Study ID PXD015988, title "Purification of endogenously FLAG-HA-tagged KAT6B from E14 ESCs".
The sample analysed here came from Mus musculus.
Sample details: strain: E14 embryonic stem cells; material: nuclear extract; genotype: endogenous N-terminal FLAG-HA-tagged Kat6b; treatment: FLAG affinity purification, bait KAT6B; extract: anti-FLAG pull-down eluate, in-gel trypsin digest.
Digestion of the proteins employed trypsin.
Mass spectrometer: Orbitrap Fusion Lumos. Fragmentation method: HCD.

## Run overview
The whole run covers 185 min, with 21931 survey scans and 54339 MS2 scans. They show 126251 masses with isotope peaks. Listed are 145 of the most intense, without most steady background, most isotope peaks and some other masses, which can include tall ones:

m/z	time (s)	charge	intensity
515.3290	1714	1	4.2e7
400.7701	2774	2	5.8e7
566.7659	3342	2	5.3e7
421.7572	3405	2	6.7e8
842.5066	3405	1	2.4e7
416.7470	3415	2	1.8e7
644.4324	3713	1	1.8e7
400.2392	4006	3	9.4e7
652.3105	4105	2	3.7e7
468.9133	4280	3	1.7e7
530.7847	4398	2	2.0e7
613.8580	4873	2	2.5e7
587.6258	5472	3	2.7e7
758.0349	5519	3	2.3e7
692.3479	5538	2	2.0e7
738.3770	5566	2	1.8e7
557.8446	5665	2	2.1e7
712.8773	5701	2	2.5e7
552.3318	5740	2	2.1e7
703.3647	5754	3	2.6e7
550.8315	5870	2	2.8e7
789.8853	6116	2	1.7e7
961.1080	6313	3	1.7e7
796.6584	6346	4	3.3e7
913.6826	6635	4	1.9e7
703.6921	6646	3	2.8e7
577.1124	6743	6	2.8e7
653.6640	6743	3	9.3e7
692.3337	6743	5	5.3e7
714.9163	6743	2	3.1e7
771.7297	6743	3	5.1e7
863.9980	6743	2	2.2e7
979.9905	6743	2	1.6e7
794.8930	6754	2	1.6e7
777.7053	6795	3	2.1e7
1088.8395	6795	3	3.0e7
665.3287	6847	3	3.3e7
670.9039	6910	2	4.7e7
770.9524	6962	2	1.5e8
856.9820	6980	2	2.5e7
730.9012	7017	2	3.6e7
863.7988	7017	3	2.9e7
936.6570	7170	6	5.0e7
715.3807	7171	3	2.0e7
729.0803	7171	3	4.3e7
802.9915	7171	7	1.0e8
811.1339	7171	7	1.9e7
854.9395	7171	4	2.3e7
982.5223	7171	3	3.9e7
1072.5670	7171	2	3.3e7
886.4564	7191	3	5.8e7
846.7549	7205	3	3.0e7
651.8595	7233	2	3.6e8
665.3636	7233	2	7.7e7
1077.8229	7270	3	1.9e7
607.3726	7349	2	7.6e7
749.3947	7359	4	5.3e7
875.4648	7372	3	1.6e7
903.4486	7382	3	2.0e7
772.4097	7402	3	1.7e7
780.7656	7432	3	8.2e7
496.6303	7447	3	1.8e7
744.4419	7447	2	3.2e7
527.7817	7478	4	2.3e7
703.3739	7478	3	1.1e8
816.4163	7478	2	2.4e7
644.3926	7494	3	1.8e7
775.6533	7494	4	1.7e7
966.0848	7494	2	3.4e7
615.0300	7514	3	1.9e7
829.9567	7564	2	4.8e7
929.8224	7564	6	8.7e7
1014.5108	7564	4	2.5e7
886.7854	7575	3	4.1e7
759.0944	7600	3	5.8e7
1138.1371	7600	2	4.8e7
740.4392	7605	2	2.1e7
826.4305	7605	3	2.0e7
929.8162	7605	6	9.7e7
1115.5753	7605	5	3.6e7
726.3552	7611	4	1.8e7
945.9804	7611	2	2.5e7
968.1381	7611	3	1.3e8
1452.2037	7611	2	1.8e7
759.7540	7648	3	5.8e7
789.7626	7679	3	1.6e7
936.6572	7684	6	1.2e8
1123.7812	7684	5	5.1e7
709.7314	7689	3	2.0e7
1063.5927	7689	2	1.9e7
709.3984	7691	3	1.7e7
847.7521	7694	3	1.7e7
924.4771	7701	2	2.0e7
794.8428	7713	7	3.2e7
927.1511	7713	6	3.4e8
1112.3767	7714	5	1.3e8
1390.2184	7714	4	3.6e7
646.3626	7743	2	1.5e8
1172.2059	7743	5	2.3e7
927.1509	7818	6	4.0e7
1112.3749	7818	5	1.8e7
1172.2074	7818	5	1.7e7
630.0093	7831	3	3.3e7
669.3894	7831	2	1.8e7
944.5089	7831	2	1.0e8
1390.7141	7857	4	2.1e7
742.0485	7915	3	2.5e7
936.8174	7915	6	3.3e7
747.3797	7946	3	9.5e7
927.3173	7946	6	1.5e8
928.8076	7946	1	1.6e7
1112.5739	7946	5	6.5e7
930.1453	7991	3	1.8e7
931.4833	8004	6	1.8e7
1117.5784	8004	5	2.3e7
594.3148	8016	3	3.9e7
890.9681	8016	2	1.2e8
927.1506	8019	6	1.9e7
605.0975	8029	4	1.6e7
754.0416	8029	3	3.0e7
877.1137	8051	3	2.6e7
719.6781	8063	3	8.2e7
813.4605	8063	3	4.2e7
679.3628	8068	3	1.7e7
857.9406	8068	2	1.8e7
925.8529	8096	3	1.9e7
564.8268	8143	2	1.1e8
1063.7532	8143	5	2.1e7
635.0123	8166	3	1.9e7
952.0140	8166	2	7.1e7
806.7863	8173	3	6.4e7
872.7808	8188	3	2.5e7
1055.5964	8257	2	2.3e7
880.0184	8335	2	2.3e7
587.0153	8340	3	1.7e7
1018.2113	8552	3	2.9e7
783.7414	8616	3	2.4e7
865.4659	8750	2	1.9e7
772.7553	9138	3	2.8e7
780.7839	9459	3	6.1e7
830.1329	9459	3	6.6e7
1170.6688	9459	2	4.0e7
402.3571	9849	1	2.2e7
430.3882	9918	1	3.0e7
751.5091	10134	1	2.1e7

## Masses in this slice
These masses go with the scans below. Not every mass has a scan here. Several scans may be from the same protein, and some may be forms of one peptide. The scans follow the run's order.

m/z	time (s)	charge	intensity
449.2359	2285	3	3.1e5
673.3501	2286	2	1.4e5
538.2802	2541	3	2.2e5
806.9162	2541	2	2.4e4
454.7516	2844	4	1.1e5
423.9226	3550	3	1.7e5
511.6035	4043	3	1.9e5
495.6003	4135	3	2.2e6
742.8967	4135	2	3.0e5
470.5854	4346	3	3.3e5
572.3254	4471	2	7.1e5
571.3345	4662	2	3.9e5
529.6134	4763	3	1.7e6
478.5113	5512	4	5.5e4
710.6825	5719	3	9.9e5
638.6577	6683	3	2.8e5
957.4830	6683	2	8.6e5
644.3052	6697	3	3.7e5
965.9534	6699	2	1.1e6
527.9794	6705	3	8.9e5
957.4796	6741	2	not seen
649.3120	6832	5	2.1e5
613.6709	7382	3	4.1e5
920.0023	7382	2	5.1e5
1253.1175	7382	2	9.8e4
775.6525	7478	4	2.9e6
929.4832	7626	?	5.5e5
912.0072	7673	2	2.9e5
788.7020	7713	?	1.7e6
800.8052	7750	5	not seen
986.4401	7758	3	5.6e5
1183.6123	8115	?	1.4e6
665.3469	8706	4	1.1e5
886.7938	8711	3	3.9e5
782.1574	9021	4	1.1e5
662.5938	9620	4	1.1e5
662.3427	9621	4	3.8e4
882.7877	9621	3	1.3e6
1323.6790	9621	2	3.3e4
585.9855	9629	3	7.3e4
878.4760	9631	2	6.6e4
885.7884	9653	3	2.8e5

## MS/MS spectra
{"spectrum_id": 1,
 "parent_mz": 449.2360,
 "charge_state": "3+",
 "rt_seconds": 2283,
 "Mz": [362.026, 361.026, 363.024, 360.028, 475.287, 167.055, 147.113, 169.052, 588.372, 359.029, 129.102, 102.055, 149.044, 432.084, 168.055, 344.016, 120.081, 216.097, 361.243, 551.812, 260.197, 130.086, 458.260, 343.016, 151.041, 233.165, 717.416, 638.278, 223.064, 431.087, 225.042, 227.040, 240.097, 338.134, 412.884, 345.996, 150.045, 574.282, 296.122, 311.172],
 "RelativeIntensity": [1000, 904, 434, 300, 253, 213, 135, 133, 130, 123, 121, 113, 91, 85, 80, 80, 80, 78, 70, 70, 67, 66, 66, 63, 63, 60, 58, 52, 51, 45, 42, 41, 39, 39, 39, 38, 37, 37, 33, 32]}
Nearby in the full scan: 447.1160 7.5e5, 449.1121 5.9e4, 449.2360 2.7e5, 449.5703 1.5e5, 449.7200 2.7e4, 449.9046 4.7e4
Sequences that fit:
  NEKEQELNTLK | 0.99
From: DNA topoisomerase 2-alpha (Top2a, Q01320)
Matched peaks: 102.055: Imm-E, 129.102: y1-18, 130.086: y1-17, 147.113: y1, 216.097: a2, 260.197: y2, 361.243: y3, 458.260: y4-17, 475.287: y4, 551.812: y9^2+, 588.372: y5, 717.416: y6

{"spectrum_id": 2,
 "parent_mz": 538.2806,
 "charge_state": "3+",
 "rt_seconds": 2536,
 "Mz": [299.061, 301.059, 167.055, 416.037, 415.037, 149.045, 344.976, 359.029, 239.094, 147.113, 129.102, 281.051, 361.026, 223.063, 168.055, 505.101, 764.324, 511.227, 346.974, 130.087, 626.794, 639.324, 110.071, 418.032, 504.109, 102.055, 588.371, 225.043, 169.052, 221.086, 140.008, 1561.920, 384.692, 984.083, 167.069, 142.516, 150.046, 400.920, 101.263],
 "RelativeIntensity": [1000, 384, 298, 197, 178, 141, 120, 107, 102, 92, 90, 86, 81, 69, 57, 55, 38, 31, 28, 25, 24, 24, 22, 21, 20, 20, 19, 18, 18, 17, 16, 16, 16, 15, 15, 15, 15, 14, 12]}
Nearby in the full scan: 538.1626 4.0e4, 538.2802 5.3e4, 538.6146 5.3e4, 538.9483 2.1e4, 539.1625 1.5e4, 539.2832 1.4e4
Sequences that fit:
  (pyro)-QRNEKEQELNTLK | 0.90
From: DNA topoisomerase 2-alpha (Top2a, Q01320)
Matched peaks: 102.055: Imm-E, 129.102: y1-18, 130.087: y1-17, 147.113: y1, 384.692: b6^2+, 511.227: b4, 588.371: y5, 626.794: b10^2+, 639.324: b5

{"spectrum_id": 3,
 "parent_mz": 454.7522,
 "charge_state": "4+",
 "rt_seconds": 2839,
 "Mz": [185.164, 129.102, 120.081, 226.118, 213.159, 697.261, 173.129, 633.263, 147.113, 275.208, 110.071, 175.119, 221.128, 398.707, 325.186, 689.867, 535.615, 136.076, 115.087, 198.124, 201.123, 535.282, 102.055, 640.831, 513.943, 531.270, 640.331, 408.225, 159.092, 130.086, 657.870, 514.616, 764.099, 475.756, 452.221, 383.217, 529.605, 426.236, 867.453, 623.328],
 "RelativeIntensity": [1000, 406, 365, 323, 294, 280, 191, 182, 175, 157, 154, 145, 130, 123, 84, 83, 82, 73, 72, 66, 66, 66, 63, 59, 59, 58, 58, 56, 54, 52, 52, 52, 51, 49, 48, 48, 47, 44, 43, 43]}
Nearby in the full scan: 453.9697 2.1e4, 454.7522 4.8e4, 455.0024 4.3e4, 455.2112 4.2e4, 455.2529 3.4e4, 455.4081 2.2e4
Sequences that fit:
  VIPQVTVEM(ox)KAEAEKK | 0.90
From: DNA topoisomerase 2-alpha (Top2a, Q01320)
Matched peaks: 102.055: Imm-E, 129.102: y1-18, 130.086: y1-17, 147.113: y1, 185.164: a2, 213.159: b2, 275.208: y2, 325.186: int(PQV), 426.236: int(PQVT), 475.756: y8^2+, 531.270: y9-18^2+, 535.282: y14^3+, 535.615: y14^3+ 13C, 640.331: y11^2+, 640.831: y11^2+ 13C, 657.870: y12-64^2+, 689.867: y12^2+

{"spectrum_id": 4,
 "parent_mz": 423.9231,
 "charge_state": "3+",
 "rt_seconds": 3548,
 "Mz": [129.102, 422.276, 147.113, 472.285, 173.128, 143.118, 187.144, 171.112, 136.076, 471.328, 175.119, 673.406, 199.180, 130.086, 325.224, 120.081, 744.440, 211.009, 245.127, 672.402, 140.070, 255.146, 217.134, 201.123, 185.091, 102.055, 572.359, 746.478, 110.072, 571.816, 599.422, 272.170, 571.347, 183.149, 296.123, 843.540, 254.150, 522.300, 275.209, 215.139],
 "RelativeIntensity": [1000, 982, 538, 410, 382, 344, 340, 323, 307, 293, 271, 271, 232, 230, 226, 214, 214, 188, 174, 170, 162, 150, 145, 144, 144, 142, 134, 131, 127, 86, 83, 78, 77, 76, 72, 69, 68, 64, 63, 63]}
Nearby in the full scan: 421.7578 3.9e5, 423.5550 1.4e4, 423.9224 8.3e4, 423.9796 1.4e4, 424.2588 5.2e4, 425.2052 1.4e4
Sequences that fit:
  (pyro)-QTTLPFKPVKK | 0.99
From: DNA topoisomerase 2-alpha (Top2a, Q01320)
Matched peaks: 120.081: Imm-F, 129.102: y1-18, 130.086: y1-17, 147.113: y1, 185.091: a2, 275.209: y2, 296.123: b3-18, 325.224: int(KPV), 422.276: y7^2+, 471.328: y4, 571.347: y10-17^2+, 599.422: y5, 843.540: y7

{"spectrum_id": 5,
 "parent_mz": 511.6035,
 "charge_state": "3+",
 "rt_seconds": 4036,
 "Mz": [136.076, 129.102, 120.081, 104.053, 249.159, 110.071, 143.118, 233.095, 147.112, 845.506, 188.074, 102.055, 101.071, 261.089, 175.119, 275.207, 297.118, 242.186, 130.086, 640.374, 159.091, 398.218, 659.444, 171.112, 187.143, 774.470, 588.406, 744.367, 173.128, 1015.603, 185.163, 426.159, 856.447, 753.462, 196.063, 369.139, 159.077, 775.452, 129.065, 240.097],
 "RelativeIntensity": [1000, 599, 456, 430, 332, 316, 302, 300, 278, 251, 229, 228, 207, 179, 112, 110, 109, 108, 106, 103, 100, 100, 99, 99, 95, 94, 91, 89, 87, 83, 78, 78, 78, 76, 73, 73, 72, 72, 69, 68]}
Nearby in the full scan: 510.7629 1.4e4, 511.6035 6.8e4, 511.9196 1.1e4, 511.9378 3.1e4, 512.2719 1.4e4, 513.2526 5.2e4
Sequences that fit:
  MEEQGLADASLLKK | 0.99
From: Ataxin-10 (Atxn10, P28658)
Matched peaks: 101.071: Imm-Q, 102.055: Imm-E, 104.053: Imm-M, 129.102: y1-18, 130.086: y1-17, 147.112: y1, 233.095: a2, 261.089: b2, 275.207: y2, 588.406: y5, 659.444: y6, 774.470: y7, 845.506: y8, 1015.603: y10

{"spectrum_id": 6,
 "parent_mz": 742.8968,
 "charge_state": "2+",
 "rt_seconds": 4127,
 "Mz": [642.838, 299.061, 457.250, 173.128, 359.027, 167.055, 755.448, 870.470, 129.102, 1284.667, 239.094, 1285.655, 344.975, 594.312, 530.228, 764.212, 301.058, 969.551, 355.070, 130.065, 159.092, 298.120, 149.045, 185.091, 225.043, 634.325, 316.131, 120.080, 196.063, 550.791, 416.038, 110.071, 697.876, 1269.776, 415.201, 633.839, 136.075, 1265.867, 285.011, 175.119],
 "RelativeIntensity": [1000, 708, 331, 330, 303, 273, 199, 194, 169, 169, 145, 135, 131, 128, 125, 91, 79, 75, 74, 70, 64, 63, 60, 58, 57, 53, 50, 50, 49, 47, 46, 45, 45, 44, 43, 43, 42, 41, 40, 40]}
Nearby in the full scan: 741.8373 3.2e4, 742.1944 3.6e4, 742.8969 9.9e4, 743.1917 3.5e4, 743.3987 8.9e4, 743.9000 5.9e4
Sequences that fit:
  SIPSMVDGLKPGQR | 0.99
From: DNA topoisomerase 2-alpha (Top2a, Q01320)
Matched peaks: 173.128: a2, 175.119: y1, 185.091: int(PS), 298.120: int(PSM-18), 316.131: int(PSM), 415.201: int(PSMV), 457.250: y4, 530.228: int(PSMVD), 550.791: y10^2+, 594.312: y11^2+, 633.839: y12-18^2+, 634.325: y12-17^2+, 642.838: y12^2+, 755.448: y7, 870.470: y8, 969.551: y9, 1284.667: y12

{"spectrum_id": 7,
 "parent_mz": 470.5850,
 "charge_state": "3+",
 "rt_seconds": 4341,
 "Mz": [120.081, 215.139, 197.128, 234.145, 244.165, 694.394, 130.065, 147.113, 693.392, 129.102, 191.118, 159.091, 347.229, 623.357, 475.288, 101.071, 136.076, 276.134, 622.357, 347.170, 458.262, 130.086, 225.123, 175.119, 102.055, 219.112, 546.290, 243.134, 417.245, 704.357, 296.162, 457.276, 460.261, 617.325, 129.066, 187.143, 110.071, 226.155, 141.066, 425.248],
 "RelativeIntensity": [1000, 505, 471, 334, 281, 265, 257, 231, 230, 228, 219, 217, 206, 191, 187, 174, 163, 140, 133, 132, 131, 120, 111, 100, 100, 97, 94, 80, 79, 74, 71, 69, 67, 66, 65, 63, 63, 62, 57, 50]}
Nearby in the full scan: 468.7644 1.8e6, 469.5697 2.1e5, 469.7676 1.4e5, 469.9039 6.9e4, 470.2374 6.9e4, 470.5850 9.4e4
Sequences that fit:
  KFVPSFSAEIER | 0.90
From: Origin recognition complex subunit 2 (Orc2, Q60862)
Matched peaks: 102.055: Imm-E, 120.081: Imm-F, 175.119: y1, 417.245: y3, 546.290: y4, 617.325: y5, 704.357: y6

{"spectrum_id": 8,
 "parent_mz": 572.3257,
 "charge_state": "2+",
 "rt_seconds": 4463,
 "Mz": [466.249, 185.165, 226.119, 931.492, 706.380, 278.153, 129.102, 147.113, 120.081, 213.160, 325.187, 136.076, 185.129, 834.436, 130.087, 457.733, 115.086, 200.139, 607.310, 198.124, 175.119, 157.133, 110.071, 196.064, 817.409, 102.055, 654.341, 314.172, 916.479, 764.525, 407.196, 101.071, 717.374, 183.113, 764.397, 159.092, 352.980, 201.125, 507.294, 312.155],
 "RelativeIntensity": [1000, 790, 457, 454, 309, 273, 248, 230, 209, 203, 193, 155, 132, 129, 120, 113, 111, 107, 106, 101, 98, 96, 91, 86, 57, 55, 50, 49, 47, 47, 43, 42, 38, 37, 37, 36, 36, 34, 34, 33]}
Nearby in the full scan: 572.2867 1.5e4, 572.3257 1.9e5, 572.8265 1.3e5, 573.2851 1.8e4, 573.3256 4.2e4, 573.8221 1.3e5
Sequences that fit:
  VIPQVTVEMK | 0.99
From: DNA topoisomerase 2-alpha (Top2a, Q01320)
Matched peaks: 101.071: Imm-Q, 102.055: Imm-E, 129.102: y1-18, 130.087: y1-17, 147.113: y1, 183.113: int(VT-18), 185.165: a2, 198.124: int(PQ-28), 201.125: int(VT), 213.160: b2, 226.119: int(PQ), 278.153: y2, 325.187: int(PQV), 407.196: y3, 457.733: y8-17^2+, 466.249: y8^2+, 607.310: y5, 654.341: int(PQVTVE), 706.380: y6, 817.409: y7-17, 834.436: y7, 931.492: y8

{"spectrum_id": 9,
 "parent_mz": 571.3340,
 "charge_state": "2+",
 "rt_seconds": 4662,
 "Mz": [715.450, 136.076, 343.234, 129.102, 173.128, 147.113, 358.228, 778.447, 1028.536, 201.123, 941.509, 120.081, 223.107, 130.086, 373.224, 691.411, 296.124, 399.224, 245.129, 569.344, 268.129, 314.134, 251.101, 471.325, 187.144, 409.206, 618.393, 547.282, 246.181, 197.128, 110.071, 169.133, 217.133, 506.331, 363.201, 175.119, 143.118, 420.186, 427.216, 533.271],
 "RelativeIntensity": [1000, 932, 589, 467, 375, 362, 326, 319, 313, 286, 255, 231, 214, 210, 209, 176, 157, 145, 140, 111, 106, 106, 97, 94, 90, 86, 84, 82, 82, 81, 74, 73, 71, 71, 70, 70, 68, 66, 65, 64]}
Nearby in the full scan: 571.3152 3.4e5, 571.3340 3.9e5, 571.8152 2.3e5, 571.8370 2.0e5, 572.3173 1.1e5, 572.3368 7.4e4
Relative to scan 4, the neutral mass is about 128.09 Da lighter. The peaks in common include scan 4's y1. Shifted by that mass, divided by the ion's charge: that scan's y4 to 343.234 (y3 here), y5 to 471.325 (y4 here), y7 to 715.450 (y6 here), y7^2+ to 358.228 (y6^2+ here).
Sequences that fit:
  (pyro)-QTTLPFKPVK | 0.99
From: DNA topoisomerase 2-alpha (Top2a, Q01320)
Matched peaks: 120.081: Imm-F, 129.102: y1-18, 130.086: y1-17, 147.113: y1, 169.133: int(PV-28), 197.128: int(PV), 217.133: int(PF-28), 245.129: int(PF), 246.181: y2, 296.124: b3-18, 314.134: b3, 343.234: y3, 358.228: y6^2+, 373.224: int(PFK), 399.224: a4, 409.206: b4-18, 427.216: b4, 471.325: y4, 569.344: int(PFKPV), 618.393: y5, 715.450: y6

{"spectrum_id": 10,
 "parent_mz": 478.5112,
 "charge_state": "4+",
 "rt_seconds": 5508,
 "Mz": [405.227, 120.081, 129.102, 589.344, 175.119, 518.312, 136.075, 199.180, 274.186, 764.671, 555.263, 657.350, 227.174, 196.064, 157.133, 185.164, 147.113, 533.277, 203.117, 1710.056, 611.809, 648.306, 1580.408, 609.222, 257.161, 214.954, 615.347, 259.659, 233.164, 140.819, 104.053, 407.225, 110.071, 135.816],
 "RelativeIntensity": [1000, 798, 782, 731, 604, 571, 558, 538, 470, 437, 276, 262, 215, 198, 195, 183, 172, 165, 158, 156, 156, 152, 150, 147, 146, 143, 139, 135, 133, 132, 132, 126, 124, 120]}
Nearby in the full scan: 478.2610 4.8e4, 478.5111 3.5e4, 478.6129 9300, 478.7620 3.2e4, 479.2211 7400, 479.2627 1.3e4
Sequences that fit:
  FKM(ox)QSLDKDIVALMVR picked at isotope +1 | 0.90
From: DNA topoisomerase 2-alpha (Top2a, Q01320)
Matched peaks: 104.053: Imm-M, 120.081: Imm-F, 175.119: y1, 203.117: y3^2+, 257.161: y2-17, 259.659: y4^2+, 274.186: y2, 405.227: y3, 518.312: y4, 555.263: b9^2+, 589.344: y5, 611.809: b10^2+

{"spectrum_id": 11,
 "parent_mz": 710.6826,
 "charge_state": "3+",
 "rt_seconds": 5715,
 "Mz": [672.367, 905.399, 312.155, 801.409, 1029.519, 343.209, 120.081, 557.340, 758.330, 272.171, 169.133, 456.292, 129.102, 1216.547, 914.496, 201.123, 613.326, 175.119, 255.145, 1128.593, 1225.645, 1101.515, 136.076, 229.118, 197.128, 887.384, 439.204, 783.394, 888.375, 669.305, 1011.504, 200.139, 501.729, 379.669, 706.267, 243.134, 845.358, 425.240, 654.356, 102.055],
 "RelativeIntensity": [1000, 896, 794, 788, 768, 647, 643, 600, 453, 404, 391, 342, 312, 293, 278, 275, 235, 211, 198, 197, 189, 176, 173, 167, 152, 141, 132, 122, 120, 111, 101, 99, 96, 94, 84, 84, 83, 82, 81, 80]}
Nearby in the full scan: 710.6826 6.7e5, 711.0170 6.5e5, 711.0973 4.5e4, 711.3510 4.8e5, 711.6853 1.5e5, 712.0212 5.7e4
Sequences that fit:
  AKGEEQDFPVDLEDTIAPR | 0.99
From: DNA topoisomerase 2-alpha (Top2a, Q01320)
Matched peaks: 102.055: Imm-E, 120.081: b3-18^2+, 169.133: int(PV-28), 175.119: y1, 197.128: int(PV), 200.139: b2, 201.123: int(DL-28), 229.118: int(DL), 243.134: int(LE), 255.145: y2-17, 272.171: y2, 312.155: int(PVD), 343.209: y3, 379.669: b7^2+, 425.240: int(PVDL), 456.292: y4, 501.729: b9^2+, 557.340: y5, 613.326: y11^2+, 654.356: y6-18, 669.305: int(PVDLED), 672.367: y6, 758.330: b7, 783.394: y7-18, 801.409: y7, 887.384: b8-18, 888.375: b8-17, 905.399: b8, 914.496: y8, 1011.504: y9-18, 1029.519: y9, 1101.515: b10, 1128.593: y10, 1216.547: b11, 1225.645: y11

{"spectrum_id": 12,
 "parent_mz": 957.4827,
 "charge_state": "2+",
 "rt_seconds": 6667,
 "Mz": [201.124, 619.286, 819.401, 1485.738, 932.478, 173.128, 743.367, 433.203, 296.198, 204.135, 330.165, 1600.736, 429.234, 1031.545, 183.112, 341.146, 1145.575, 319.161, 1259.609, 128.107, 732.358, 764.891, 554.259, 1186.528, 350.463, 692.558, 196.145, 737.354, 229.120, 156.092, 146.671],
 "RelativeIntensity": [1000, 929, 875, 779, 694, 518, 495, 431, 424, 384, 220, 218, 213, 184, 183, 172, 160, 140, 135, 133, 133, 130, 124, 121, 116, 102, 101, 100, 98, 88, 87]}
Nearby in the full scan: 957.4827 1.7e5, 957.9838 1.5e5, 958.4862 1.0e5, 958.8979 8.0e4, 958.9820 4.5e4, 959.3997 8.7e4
Sequences that fit:
  VTIDPENNVISIWNN(deam)GK | 0.99
From: DNA topoisomerase 2-alpha (Top2a, Q01320)
Matched peaks: 173.128: a2, 183.112: b2-18, 201.124: b2, 204.135: y2, 229.120: int(ID), 296.198: b3-18, 319.161: y3, 330.165: int(TID), 341.146: int(PEN), 429.234: b4, 433.203: y4, 554.259: int(PENNV), 619.286: y5, 732.358: y6, 743.367: y13^2+, 819.401: y7, 932.478: y8, 1031.545: y9, 1145.575: y10, 1485.738: y13, 1600.736: y14

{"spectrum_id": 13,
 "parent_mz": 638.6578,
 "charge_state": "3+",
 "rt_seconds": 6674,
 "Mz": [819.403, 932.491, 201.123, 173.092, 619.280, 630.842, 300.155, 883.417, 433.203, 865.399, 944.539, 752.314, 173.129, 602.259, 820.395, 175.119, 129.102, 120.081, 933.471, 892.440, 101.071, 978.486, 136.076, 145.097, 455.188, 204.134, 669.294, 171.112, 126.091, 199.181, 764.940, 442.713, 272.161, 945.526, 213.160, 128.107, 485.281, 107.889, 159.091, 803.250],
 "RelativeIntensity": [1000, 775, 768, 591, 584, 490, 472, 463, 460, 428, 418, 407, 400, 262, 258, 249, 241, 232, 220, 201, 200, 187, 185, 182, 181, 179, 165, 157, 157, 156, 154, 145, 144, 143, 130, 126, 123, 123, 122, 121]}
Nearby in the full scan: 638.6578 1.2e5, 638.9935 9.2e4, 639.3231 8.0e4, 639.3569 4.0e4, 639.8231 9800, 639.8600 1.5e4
The same neutral mass as scan 12, in a different charge state and at about the same time. The peaks in common include that scan's b2, y2, y4, y5, y7 and y8.
Sequences that fit:
  VTIDPENNVISIWNN(deam)GK | 0.85
From: DNA topoisomerase 2-alpha (Top2a, Q01320)
Matched peaks: 129.102: y1-18, 159.091: Imm-W, 173.129: a2, 201.123: b2, 204.134: y2, 213.160: int(VI), 433.203: y4, 455.188: int(PENN), 602.259: y5-17, 619.280: y5, 819.403: y7, 865.399: b8-18, 883.417: b8, 932.491: y8

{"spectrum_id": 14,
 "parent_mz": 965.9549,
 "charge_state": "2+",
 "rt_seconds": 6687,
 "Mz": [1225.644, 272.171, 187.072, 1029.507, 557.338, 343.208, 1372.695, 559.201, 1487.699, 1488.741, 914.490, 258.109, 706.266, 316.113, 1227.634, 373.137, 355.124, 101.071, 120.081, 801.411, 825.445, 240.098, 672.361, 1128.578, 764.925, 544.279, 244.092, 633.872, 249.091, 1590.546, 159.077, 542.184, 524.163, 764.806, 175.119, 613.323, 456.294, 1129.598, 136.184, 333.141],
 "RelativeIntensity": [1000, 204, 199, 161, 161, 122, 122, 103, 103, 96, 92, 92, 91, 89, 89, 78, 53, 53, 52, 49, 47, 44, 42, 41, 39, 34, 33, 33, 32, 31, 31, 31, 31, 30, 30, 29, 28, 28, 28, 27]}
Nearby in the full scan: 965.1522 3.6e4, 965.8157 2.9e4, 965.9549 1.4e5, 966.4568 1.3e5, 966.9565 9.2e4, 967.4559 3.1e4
Against scan 11, this peptide measures about 199.13 Da lighter. Shared peaks include scan 11's y5, y6, y7, y8, y9, y10, y11 and y11^2+. Moved by the same mass: scan 11's b7 to 559.201 (b5 here), b8 to 706.266 (b6 here).
Sequences that fit:
  GEEQDFPVDLEDTIAPR | 0.99
From: DNA topoisomerase 2-alpha (Top2a, Q01320)
Matched peaks: 101.071: Imm-Q, 120.081: Imm-F, 159.077: a2, 175.119: y1, 187.072: b2, 240.098: int(EQ-18), 244.092: int(QD), 258.109: int(EQ), 272.171: y2, 316.113: b3, 343.208: y3, 355.124: int(EQD-18), 373.137: int(EQD), 456.294: y4, 557.338: y5, 559.201: b5, 613.323: y11^2+, 672.361: y6, 706.266: b6, 801.411: y7, 914.490: y8, 1029.507: y9, 1128.578: y10, 1225.644: y11, 1372.695: y12

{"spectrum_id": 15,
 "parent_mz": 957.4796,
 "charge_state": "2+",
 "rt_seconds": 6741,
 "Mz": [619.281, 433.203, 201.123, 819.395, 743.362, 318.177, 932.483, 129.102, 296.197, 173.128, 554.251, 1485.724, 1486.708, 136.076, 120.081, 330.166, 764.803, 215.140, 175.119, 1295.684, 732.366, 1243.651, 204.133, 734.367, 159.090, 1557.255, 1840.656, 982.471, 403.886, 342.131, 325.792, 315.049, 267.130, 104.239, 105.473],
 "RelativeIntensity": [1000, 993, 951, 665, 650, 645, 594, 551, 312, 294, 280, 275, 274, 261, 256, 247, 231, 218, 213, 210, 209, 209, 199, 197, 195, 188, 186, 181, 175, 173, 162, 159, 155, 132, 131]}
The same precursor as scan 12. A modification may sit on another residue here, which would move the fragments between the two sites. Shared peaks include scan 12's y2, y4, y5, y6, y7, y8, y13 and y13^2+.
Sequences that fit:
  VTIDPENNVISIWN(deam)NGK | 0.85
  VTIDPENNVISIWNN(deam)GK | 0.15
Too few site-determining ions to place the modification firmly.
From: DNA topoisomerase 2-alpha (Top2a, Q01320)
Matched peaks for the leading candidate: 129.102: y1-18, 159.090: Imm-W, 173.128: a2, 201.123: b2, 204.133: y2, 215.140: int(TI), 296.197: b3-18, 318.177: y3, 330.166: int(TID), 342.131: int(DPE), 433.203: y4, 619.281: y5, 732.366: y6, 734.367: y13-18^2+, 743.362: y13^2+, 819.395: y7, 932.483: y8, 982.471: b9, 1295.684: b12, 1485.724: y13

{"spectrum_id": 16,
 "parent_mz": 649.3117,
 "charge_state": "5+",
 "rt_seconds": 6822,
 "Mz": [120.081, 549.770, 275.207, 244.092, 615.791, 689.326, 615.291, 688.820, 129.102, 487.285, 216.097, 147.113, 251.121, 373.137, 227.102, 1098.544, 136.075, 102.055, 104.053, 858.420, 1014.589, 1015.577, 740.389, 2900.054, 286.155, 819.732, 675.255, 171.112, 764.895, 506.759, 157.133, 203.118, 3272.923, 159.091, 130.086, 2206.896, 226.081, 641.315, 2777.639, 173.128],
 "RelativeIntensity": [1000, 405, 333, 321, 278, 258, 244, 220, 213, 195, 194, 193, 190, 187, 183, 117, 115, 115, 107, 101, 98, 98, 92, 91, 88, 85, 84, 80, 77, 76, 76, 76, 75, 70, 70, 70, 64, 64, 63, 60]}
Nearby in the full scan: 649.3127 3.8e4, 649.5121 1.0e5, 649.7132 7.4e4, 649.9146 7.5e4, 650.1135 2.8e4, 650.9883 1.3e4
Sequences that fit:
  NEESQSIVWVHAFPELFMSC(cam)LNHPDKK | 0.90
From: Ataxin-10 (Atxn10, P28658)
Matched peaks: 102.055: Imm-E, 104.053: Imm-M, 120.081: Imm-F, 129.102: y1-18, 130.086: y1-17, 147.113: y1, 159.091: Imm-W, 216.097: a2, 226.081: b2-18, 227.102: int(PE), 244.092: b2, 275.207: y2, 286.155: int(VW), 373.137: b3, 487.285: y4, 549.770: y9^2+, 615.291: y10^2+, 615.791: y10^2+ 13C, 675.255: b6, 688.820: y11^2+, 689.326: y11^2+ 13C, 858.420: y14^2+, 1098.544: y9

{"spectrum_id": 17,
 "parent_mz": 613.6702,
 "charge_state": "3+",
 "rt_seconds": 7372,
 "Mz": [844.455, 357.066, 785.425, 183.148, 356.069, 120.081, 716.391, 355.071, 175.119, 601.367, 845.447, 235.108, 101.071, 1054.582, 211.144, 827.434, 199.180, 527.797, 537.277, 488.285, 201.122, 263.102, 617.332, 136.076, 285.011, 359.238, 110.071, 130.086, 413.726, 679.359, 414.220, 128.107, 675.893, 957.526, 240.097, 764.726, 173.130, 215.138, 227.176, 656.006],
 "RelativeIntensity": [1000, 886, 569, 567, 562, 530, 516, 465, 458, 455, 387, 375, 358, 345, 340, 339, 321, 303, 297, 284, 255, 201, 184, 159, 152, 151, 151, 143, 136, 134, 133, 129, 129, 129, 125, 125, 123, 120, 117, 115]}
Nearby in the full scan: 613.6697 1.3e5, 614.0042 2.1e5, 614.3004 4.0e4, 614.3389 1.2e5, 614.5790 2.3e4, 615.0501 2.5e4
Sequences that fit:
  LSGIM(ox)VPAPIQDLEALR | 0.99
From: Ataxin-10 (Atxn10, P28658)
Matched peaks: 101.071: Imm-Q, 173.130: a2, 175.119: y1, 183.148: int(PI-28), 201.122: b2, 211.144: int(PI), 359.238: y3, 413.726: y7-18^2+, 414.220: y7-17^2+, 488.285: y4, 527.797: y9^2+, 601.367: y5, 617.332: b6, 716.391: y6, 785.425: b8, 827.434: y7-17, 844.455: y7, 957.526: y8, 1054.582: y9

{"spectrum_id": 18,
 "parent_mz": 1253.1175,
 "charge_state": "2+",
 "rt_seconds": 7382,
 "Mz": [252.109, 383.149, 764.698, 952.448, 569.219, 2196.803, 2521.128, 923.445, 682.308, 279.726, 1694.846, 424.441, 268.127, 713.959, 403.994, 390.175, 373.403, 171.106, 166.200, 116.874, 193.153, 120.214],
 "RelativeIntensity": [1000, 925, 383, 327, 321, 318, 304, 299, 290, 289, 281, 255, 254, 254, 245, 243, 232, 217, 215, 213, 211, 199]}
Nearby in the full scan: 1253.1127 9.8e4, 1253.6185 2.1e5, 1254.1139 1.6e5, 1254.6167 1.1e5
Sequences that fit:
  NHMWIFVNALIENPTFDSQTK | 0.90
From: DNA topoisomerase 2-alpha (Top2a, Q01320)
Matched peaks: 252.109: b2, 383.149: b3, 569.219: b4, 682.308: b5, 923.445: y8

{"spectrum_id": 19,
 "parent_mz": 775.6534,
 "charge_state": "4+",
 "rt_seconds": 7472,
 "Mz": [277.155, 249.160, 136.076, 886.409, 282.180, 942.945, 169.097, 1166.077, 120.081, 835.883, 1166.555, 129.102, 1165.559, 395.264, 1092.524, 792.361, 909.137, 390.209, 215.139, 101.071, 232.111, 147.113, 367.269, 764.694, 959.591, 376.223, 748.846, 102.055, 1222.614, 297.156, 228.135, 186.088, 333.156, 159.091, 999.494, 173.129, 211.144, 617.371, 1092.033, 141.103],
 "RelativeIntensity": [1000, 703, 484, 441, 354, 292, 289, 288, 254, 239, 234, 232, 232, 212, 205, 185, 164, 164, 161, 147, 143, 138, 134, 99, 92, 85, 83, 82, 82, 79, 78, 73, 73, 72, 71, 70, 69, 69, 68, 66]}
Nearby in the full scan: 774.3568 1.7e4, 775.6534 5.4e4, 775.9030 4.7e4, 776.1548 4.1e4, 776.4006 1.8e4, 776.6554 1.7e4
Sequences that fit:
  IYVPALIFGQLLTSSNYDDDEKKVTGGR | 0.90
From: DNA topoisomerase 2-alpha (Top2a, Q01320)
Matched peaks: 101.071: Imm-Q, 102.055: Imm-E, 120.081: Imm-F, 136.076: Imm-Y, 141.103: int(PA-28), 169.097: int(PA), 186.088: int(GQ), 215.139: int(LT), 249.160: y7^3+, 277.155: b2, 282.180: int(PAL), 333.156: int(FGQ), 376.223: b3, 390.209: y4, 395.264: int(PALI), 617.371: y6, 748.846: y13^2+, 792.361: y14^2+, 835.883: y15^2+, 886.409: y16^2+, 942.945: y17^2+, 999.494: y18^2+, 1092.033: y20^2+, 1165.559: y21^2+

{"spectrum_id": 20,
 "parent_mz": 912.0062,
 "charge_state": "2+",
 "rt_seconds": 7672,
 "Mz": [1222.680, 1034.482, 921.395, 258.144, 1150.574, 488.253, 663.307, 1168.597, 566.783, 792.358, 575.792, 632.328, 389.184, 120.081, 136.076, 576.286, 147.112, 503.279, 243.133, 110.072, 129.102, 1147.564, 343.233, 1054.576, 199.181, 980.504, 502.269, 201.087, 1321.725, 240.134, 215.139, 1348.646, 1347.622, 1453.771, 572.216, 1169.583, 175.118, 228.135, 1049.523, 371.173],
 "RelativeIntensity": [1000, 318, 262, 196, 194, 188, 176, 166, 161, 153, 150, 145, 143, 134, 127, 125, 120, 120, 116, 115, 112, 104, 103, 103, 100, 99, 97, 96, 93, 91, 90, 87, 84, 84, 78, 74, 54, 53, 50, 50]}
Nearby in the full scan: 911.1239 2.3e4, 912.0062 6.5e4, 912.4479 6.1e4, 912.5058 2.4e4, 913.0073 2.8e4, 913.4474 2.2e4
Sequences that fit:
  LSGIMVPAPIQDLEALR | 0.85
From: Ataxin-10 (Atxn10, P28658)
Matched peaks: 175.118: y1, 240.134: b3-18, 258.144: b3, 389.184: int(SGIM), 502.269: b5, 1054.576: y9, 1222.680: y11, 1321.725: y12

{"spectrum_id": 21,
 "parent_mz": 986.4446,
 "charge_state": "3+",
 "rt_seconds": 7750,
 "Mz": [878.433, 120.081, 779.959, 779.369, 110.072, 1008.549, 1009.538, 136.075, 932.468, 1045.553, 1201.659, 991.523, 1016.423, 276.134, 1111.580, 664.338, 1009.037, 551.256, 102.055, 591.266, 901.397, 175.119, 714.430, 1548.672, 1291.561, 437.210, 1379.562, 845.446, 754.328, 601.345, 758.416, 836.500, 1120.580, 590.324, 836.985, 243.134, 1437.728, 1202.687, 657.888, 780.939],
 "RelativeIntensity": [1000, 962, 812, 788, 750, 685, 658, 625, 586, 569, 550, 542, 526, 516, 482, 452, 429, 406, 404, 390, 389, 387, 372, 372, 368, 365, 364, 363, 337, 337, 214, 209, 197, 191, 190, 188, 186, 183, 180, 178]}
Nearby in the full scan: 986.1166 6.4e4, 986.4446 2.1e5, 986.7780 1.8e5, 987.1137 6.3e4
Sequences that fit:
  FQLDNQDSPSYIGLSFQDFYQQC(cam)R picked at isotope +1 | 0.90
From: Origin recognition complex subunit 2 (Orc2, Q60862)
Matched peaks: 120.081: Imm-F, 136.075: Imm-Y, 175.119: y1, 276.134: b2, 591.266: y4, 754.328: y5, 901.397: y6, 1016.423: y7, 1291.561: y9

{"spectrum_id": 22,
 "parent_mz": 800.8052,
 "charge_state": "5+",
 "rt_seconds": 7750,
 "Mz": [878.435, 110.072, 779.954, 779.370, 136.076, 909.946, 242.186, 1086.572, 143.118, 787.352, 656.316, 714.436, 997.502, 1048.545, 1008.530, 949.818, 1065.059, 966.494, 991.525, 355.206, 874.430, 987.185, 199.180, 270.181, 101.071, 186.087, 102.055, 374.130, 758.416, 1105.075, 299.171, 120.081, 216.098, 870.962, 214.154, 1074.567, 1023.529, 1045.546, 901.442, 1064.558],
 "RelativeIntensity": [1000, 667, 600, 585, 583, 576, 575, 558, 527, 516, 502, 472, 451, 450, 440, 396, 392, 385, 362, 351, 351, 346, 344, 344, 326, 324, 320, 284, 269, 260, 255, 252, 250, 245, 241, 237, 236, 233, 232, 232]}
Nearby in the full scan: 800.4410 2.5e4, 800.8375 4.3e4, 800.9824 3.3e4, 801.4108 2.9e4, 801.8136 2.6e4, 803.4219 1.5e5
Sequences that fit:
  GDNSQQILGQLSSLHN(deam)VYLIASIDHLNAPLMWDHAK | 0.25
  GDNSQQ(deam)ILGQLSSLHNVYLIASIDHLNAPLMWDHAK | 0.15
  GDNSQQILGQ(deam)LSSLHNVYLIASIDHLNAPLMWDHAK | 0.15
  GDNSQ(deam)QILGQLSSLHNVYLIASIDHLNAPLMWDHAK | 0.10
Too few site-determining ions to place the modification firmly.
From: Origin recognition complex subunit 2 (Orc2, Q60862), if the peptide is right
Matched peaks for the leading candidate: 101.071: Imm-Q, 110.072: Imm-H, 136.076: Imm-Y, 299.171: int(LGQ), 355.206: y3, 374.130: b4, 656.316: y5, 787.352: y6, 874.430: y15^2+, 901.442: y16-17^2+, 909.946: y16^2+, 966.494: y17^2+, 987.185: y26^3+, 997.502: y8, 1086.572: y29^3+

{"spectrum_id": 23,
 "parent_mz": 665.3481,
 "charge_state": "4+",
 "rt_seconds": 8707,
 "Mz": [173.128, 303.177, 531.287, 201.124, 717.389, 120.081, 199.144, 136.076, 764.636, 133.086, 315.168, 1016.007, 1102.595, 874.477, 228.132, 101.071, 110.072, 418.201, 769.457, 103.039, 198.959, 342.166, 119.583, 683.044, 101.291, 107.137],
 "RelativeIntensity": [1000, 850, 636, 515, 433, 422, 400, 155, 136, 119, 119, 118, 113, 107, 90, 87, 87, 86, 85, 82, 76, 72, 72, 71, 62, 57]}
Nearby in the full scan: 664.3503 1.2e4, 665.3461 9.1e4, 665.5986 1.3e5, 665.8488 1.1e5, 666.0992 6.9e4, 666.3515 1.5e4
Sequences that fit:
  SILNSITEDVLSHVGTFQSVLDQR | 0.90
From: Origin recognition complex subunit 2 (Orc2, Q60862)
Matched peaks: 101.071: Imm-Q, 110.072: Imm-H, 120.081: Imm-F, 173.128: a2, 201.124: b2, 228.132: int(LN), 303.177: y2, 315.168: int(LNS), 418.201: y3, 531.287: y4, 717.389: y6, 1016.007: y18^2+

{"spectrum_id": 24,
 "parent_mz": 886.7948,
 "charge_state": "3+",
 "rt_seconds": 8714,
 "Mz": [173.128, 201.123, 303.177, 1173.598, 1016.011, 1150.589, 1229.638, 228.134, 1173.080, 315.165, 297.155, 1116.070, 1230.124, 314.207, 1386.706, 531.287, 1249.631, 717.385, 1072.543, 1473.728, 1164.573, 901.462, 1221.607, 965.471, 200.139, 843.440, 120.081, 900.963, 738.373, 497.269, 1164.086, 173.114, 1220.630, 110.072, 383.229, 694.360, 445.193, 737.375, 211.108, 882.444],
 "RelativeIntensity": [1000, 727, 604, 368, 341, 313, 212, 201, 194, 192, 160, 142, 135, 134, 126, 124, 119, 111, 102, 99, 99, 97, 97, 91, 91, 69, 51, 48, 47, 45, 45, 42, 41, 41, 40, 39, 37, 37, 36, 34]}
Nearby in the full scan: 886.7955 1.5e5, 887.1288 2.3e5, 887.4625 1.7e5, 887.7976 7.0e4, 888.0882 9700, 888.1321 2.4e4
The same neutral mass as scan 23, at another charge and at about the same time. The peaks in common include that scan's b2, y2, y4, y6 and y18^2+.
Sequences that fit:
  SILNSITEDVLSHVGTFQSVLDQR | 0.99
From: Origin recognition complex subunit 2 (Orc2, Q60862)
Matched peaks: 110.072: Imm-H, 120.081: Imm-F, 173.128: a2, 200.139: int(LN-28), 201.123: b2, 228.134: int(LN), 297.155: int(LNS-18), 303.177: y2, 314.207: b3, 315.165: int(LNS), 445.193: int(TEDV), 497.269: b5-18, 531.287: y4, 717.385: y6, 737.375: y13^2+, 843.440: y15^2+, 900.963: y16^2+, 901.462: y16^2+ 13C, 965.471: y17^2+, 1016.011: y18^2+, 1072.543: b10, 1116.070: y20^2+, 1150.589: y10, 1164.086: y21-18^2+, 1164.573: y21-17^2+, 1173.080: y21^2+, 1220.630: y22-18^2+, 1229.638: y22^2+, 1249.631: y11, 1386.706: y12, 1473.728: y13

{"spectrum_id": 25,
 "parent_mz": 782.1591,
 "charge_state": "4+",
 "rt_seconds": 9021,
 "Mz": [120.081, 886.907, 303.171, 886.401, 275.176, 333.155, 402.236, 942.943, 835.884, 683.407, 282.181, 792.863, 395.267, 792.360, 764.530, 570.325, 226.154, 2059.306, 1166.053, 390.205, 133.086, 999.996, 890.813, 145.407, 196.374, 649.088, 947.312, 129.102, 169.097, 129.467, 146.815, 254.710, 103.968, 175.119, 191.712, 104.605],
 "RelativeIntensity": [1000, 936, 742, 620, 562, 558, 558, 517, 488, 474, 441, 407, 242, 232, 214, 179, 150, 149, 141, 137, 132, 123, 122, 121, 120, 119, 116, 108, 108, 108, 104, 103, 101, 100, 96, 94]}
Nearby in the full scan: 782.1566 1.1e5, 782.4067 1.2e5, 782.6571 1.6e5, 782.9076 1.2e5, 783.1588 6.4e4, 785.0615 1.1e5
Sequences that fit:
  (+26)-IYVPALIFGQLLTSSNYDDDEKKVTGGR | 0.40
From: DNA topoisomerase 2-alpha (Top2a, Q01320), if the peptide is right
Matched peaks: 120.081: Imm-F, 169.097: int(PA), 175.119: y1, 275.176: a2, 282.181: int(PAL), 303.171: b2, 333.155: int(FGQ), 390.205: y4, 402.236: b3, 570.325: b5, 683.407: b6, 792.360: y14^2+, 792.863: y14^2+ 13C, 835.884: y15^2+, 886.401: y16^2+, 886.907: y16^2+ 13C, 942.943: y17^2+

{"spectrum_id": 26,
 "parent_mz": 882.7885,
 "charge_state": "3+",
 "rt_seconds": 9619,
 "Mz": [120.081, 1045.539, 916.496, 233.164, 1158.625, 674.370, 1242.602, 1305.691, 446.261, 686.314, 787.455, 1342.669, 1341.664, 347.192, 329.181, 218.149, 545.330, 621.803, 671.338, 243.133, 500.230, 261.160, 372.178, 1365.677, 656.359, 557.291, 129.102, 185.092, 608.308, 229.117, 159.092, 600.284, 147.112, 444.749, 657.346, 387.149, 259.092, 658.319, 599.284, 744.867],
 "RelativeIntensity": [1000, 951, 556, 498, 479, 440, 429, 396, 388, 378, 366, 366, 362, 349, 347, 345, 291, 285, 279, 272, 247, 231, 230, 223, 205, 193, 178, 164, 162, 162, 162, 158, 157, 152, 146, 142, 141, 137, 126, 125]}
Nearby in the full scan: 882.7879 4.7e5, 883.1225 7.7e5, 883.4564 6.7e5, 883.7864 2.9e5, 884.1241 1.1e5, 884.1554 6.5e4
Sequences that fit:
  SPSDLWKEDLAVFIEELEVVEAK | 0.99
From: DNA topoisomerase 2-alpha (Top2a, Q01320)
Matched peaks: 120.081: Imm-F, 129.102: y1-18, 147.112: y1, 159.092: Imm-W, 185.092: b2, 218.149: y2, 229.117: int(DL), 233.164: int(FI-28), 243.133: int(IE), 259.092: int(EE), 261.160: int(FI), 329.181: y3-18, 347.192: y3, 372.178: int(IEE), 387.149: b4, 446.261: y4, 500.230: b5, 545.330: y5, 599.284: int(PSDLW), 621.803: b11^2+, 656.359: y6-18, 657.346: y6-17, 658.319: a6, 671.338: b12^2+, 674.370: y6, 686.314: b6, 744.867: b13^2+, 787.455: y7, 916.496: y8, 1045.539: y9, 1158.625: y10, 1242.602: b11, 1305.691: y11, 1341.664: b12, 1342.669: b12 13C

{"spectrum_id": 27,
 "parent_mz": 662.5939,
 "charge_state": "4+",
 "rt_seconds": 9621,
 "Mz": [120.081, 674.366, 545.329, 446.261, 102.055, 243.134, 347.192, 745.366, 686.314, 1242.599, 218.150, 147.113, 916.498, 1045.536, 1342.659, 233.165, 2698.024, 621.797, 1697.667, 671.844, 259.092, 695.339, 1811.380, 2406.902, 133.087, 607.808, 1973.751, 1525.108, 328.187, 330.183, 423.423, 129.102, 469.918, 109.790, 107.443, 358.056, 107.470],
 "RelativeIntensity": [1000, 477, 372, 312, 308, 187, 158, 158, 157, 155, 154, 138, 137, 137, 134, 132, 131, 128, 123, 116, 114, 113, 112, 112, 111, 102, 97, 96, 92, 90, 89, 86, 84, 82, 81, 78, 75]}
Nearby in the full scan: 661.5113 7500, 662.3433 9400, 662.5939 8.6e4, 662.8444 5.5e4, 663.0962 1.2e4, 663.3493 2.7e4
Sequences that fit:
  SPSDLWKEDLAVFIEELEVVEAK picked at isotope +1 | 0.90
From: DNA topoisomerase 2-alpha (Top2a, Q01320)
Matched peaks: 102.055: Imm-E, 120.081: Imm-F, 129.102: y1-18, 147.113: y1, 218.150: y2, 243.134: int(IE), 259.092: int(EE), 328.187: int(EVV), 347.192: y3, 446.261: y4, 545.329: y5, 621.797: b11^2+, 674.366: y6, 686.314: b6, 916.498: y8, 1045.536: y9, 1242.599: b11

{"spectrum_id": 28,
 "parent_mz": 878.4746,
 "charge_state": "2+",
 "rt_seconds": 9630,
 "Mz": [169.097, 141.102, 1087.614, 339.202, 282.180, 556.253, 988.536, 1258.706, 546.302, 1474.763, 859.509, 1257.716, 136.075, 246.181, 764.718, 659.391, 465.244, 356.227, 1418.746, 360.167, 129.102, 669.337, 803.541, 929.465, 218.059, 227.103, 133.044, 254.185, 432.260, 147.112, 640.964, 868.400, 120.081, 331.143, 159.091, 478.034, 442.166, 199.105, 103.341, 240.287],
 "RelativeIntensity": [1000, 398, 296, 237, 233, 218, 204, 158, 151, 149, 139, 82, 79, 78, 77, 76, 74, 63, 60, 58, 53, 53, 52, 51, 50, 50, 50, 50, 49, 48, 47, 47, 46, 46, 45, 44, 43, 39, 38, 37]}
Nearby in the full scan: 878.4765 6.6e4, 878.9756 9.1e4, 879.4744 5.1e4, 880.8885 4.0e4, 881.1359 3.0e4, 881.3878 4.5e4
Sequences that fit:
  (+26)-AAIGC(cam)GIVESILNWVK | 0.90
From: DNA topoisomerase 2-alpha (Top2a, Q01320)
Matched peaks: 129.102: y1-18, 133.044: Imm-C(cam), 141.102: a2, 147.112: y1, 159.091: Imm-W, 169.097: b2, 218.059: int(GC(cam)), 246.181: y2, 254.185: a3, 282.180: b3, 331.143: int(IGC(cam)), 339.202: b4, 432.260: y3, 546.302: y4, 556.253: b6, 659.391: y5, 669.337: b7, 859.509: y7, 988.536: y8, 1087.614: y9, 1257.716: y11, 1474.763: y13

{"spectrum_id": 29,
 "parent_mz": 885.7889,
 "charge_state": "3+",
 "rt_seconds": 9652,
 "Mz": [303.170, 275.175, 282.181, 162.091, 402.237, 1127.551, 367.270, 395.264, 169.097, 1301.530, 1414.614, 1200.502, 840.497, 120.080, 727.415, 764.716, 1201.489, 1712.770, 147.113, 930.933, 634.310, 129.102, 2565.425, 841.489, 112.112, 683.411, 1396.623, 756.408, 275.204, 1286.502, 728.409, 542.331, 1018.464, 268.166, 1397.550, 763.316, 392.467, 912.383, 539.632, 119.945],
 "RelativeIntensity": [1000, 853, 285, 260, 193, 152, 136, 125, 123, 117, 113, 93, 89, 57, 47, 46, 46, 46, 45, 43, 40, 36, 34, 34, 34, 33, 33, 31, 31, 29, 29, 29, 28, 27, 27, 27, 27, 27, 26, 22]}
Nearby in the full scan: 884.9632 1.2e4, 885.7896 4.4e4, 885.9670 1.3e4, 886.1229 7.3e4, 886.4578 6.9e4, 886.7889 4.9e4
Sequences that fit:
  (+26)-IYVPALIFGQLLTSSNYDDDEKK | 0.85
From: DNA topoisomerase 2-alpha (Top2a, Q01320)
Matched peaks: 112.112: a1, 120.080: Imm-F, 129.102: y1-18, 147.113: y1, 169.097: int(PA), 268.166: int(VPA), 275.175: a2, 275.204: y2, 282.181: int(PAL), 303.170: b2, 395.264: int(PALI), 402.237: b3, 542.331: int(PALIF), 634.310: y5, 683.411: b6, 912.383: y7, 1127.551: y20^2+, 1200.502: y10, 1301.530: y11, 1396.623: y12-18, 1414.614: y12, 1712.770: y15

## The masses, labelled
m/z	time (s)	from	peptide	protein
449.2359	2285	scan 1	NEKEQELNTLK	Top2a
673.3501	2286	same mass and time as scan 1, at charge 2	NEKEQELNTLK	Top2a
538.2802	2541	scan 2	(pyro)-QRNEKEQELNTLK	Top2a
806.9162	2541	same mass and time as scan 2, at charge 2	(pyro)-QRNEKEQELNTLK	Top2a
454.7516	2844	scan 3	VIPQVTVEM(ox)KAEAEKK	Top2a
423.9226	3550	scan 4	(pyro)-QTTLPFKPVKK	Top2a
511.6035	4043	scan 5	MEEQGLADASLLKK	Atxn10
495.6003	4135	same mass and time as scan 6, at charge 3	SIPSMVDGLKPGQR	Top2a
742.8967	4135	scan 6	SIPSMVDGLKPGQR	Top2a
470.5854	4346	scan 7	KFVPSFSAEIER	Orc2
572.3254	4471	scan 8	VIPQVTVEMK	Top2a
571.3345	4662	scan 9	(pyro)-QTTLPFKPVK	Top2a
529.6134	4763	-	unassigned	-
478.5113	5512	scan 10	FKM(ox)QSLDKDIVALMVR picked at isotope +1	Top2a
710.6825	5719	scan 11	AKGEEQDFPVDLEDTIAPR	Top2a
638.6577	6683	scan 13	VTIDPENNVISIWNN(deam)GK	Top2a
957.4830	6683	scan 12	VTIDPENNVISIWNN(deam)GK	Top2a
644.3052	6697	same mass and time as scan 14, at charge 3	GEEQDFPVDLEDTIAPR	Top2a
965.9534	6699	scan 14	GEEQDFPVDLEDTIAPR	Top2a
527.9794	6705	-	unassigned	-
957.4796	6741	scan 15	VTIDPENNVISIWN(deam)NGK (site uncertain)	Top2a
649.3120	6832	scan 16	NEESQSIVWVHAFPELFMSC(cam)LNHPDKK	Atxn10
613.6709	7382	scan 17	LSGIM(ox)VPAPIQDLEALR	Atxn10
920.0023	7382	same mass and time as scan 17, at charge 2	LSGIM(ox)VPAPIQDLEALR	Atxn10
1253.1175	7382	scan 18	NHMWIFVNALIENPTFDSQTK	Top2a
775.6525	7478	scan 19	IYVPALIFGQLLTSSNYDDDEKKVTGGR	Top2a
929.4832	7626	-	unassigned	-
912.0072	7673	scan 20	LSGIMVPAPIQDLEALR	Atxn10
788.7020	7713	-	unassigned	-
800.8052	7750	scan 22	GDNSQQILGQLSSLHN(deam)VYLIASIDHLNAPLMWDHAK (only a guess)	Orc2, if the peptide is right
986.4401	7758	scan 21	FQLDNQDSPSYIGLSFQDFYQQC(cam)R picked at isotope +1	Orc2
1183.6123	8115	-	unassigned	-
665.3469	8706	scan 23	SILNSITEDVLSHVGTFQSVLDQR	Orc2
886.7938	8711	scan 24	SILNSITEDVLSHVGTFQSVLDQR	Orc2
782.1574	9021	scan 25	(+26)-IYVPALIFGQLLTSSNYDDDEKKVTGGR (only a guess)	Top2a, if the peptide is right
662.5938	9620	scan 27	SPSDLWKEDLAVFIEELEVVEAK picked at isotope +1	Top2a
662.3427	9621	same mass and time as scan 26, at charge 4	SPSDLWKEDLAVFIEELEVVEAK	Top2a
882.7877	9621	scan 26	SPSDLWKEDLAVFIEELEVVEAK	Top2a
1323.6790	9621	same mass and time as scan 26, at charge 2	SPSDLWKEDLAVFIEELEVVEAK	Top2a
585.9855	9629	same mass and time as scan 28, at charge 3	(+26)-AAIGC(cam)GIVESILNWVK	Top2a
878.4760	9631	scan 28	(+26)-AAIGC(cam)GIVESILNWVK	Top2a
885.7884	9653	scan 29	(+26)-IYVPALIFGQLLTSSNYDDDEKK	Top2a

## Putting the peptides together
- Scans 1, 2, 3, 4, 6, 8, 9, 10, 11, 12, 13, 14, 15, 18, 19, 26, 27, 28 and 29: 16 peptides of DNA topoisomerase 2-alpha (Top2a, Q01320). These scans cover residues 106-122, 134-161, 225-240, 357-377, 400-415, 713-726, 1144-1156, 1159-1181, 1217-1232, 1273-1283 and 1487-1505 of its 1528 residues. Scan 25 may belong here too.
- Scans 5, 16, 17 and 20: 3 peptides of Ataxin-10 (Atxn10, P28658). These scans cover residues 11-27, 146-172 and 439-452 of its 475 residues.
- Scans 7, 21, 23 and 24: 3 peptides of Origin recognition complex subunit 2 (Orc2, Q60862). These scans cover residues 277-288, 349-372 and 497-520 of its 576 residues. Scan 22 may belong here too.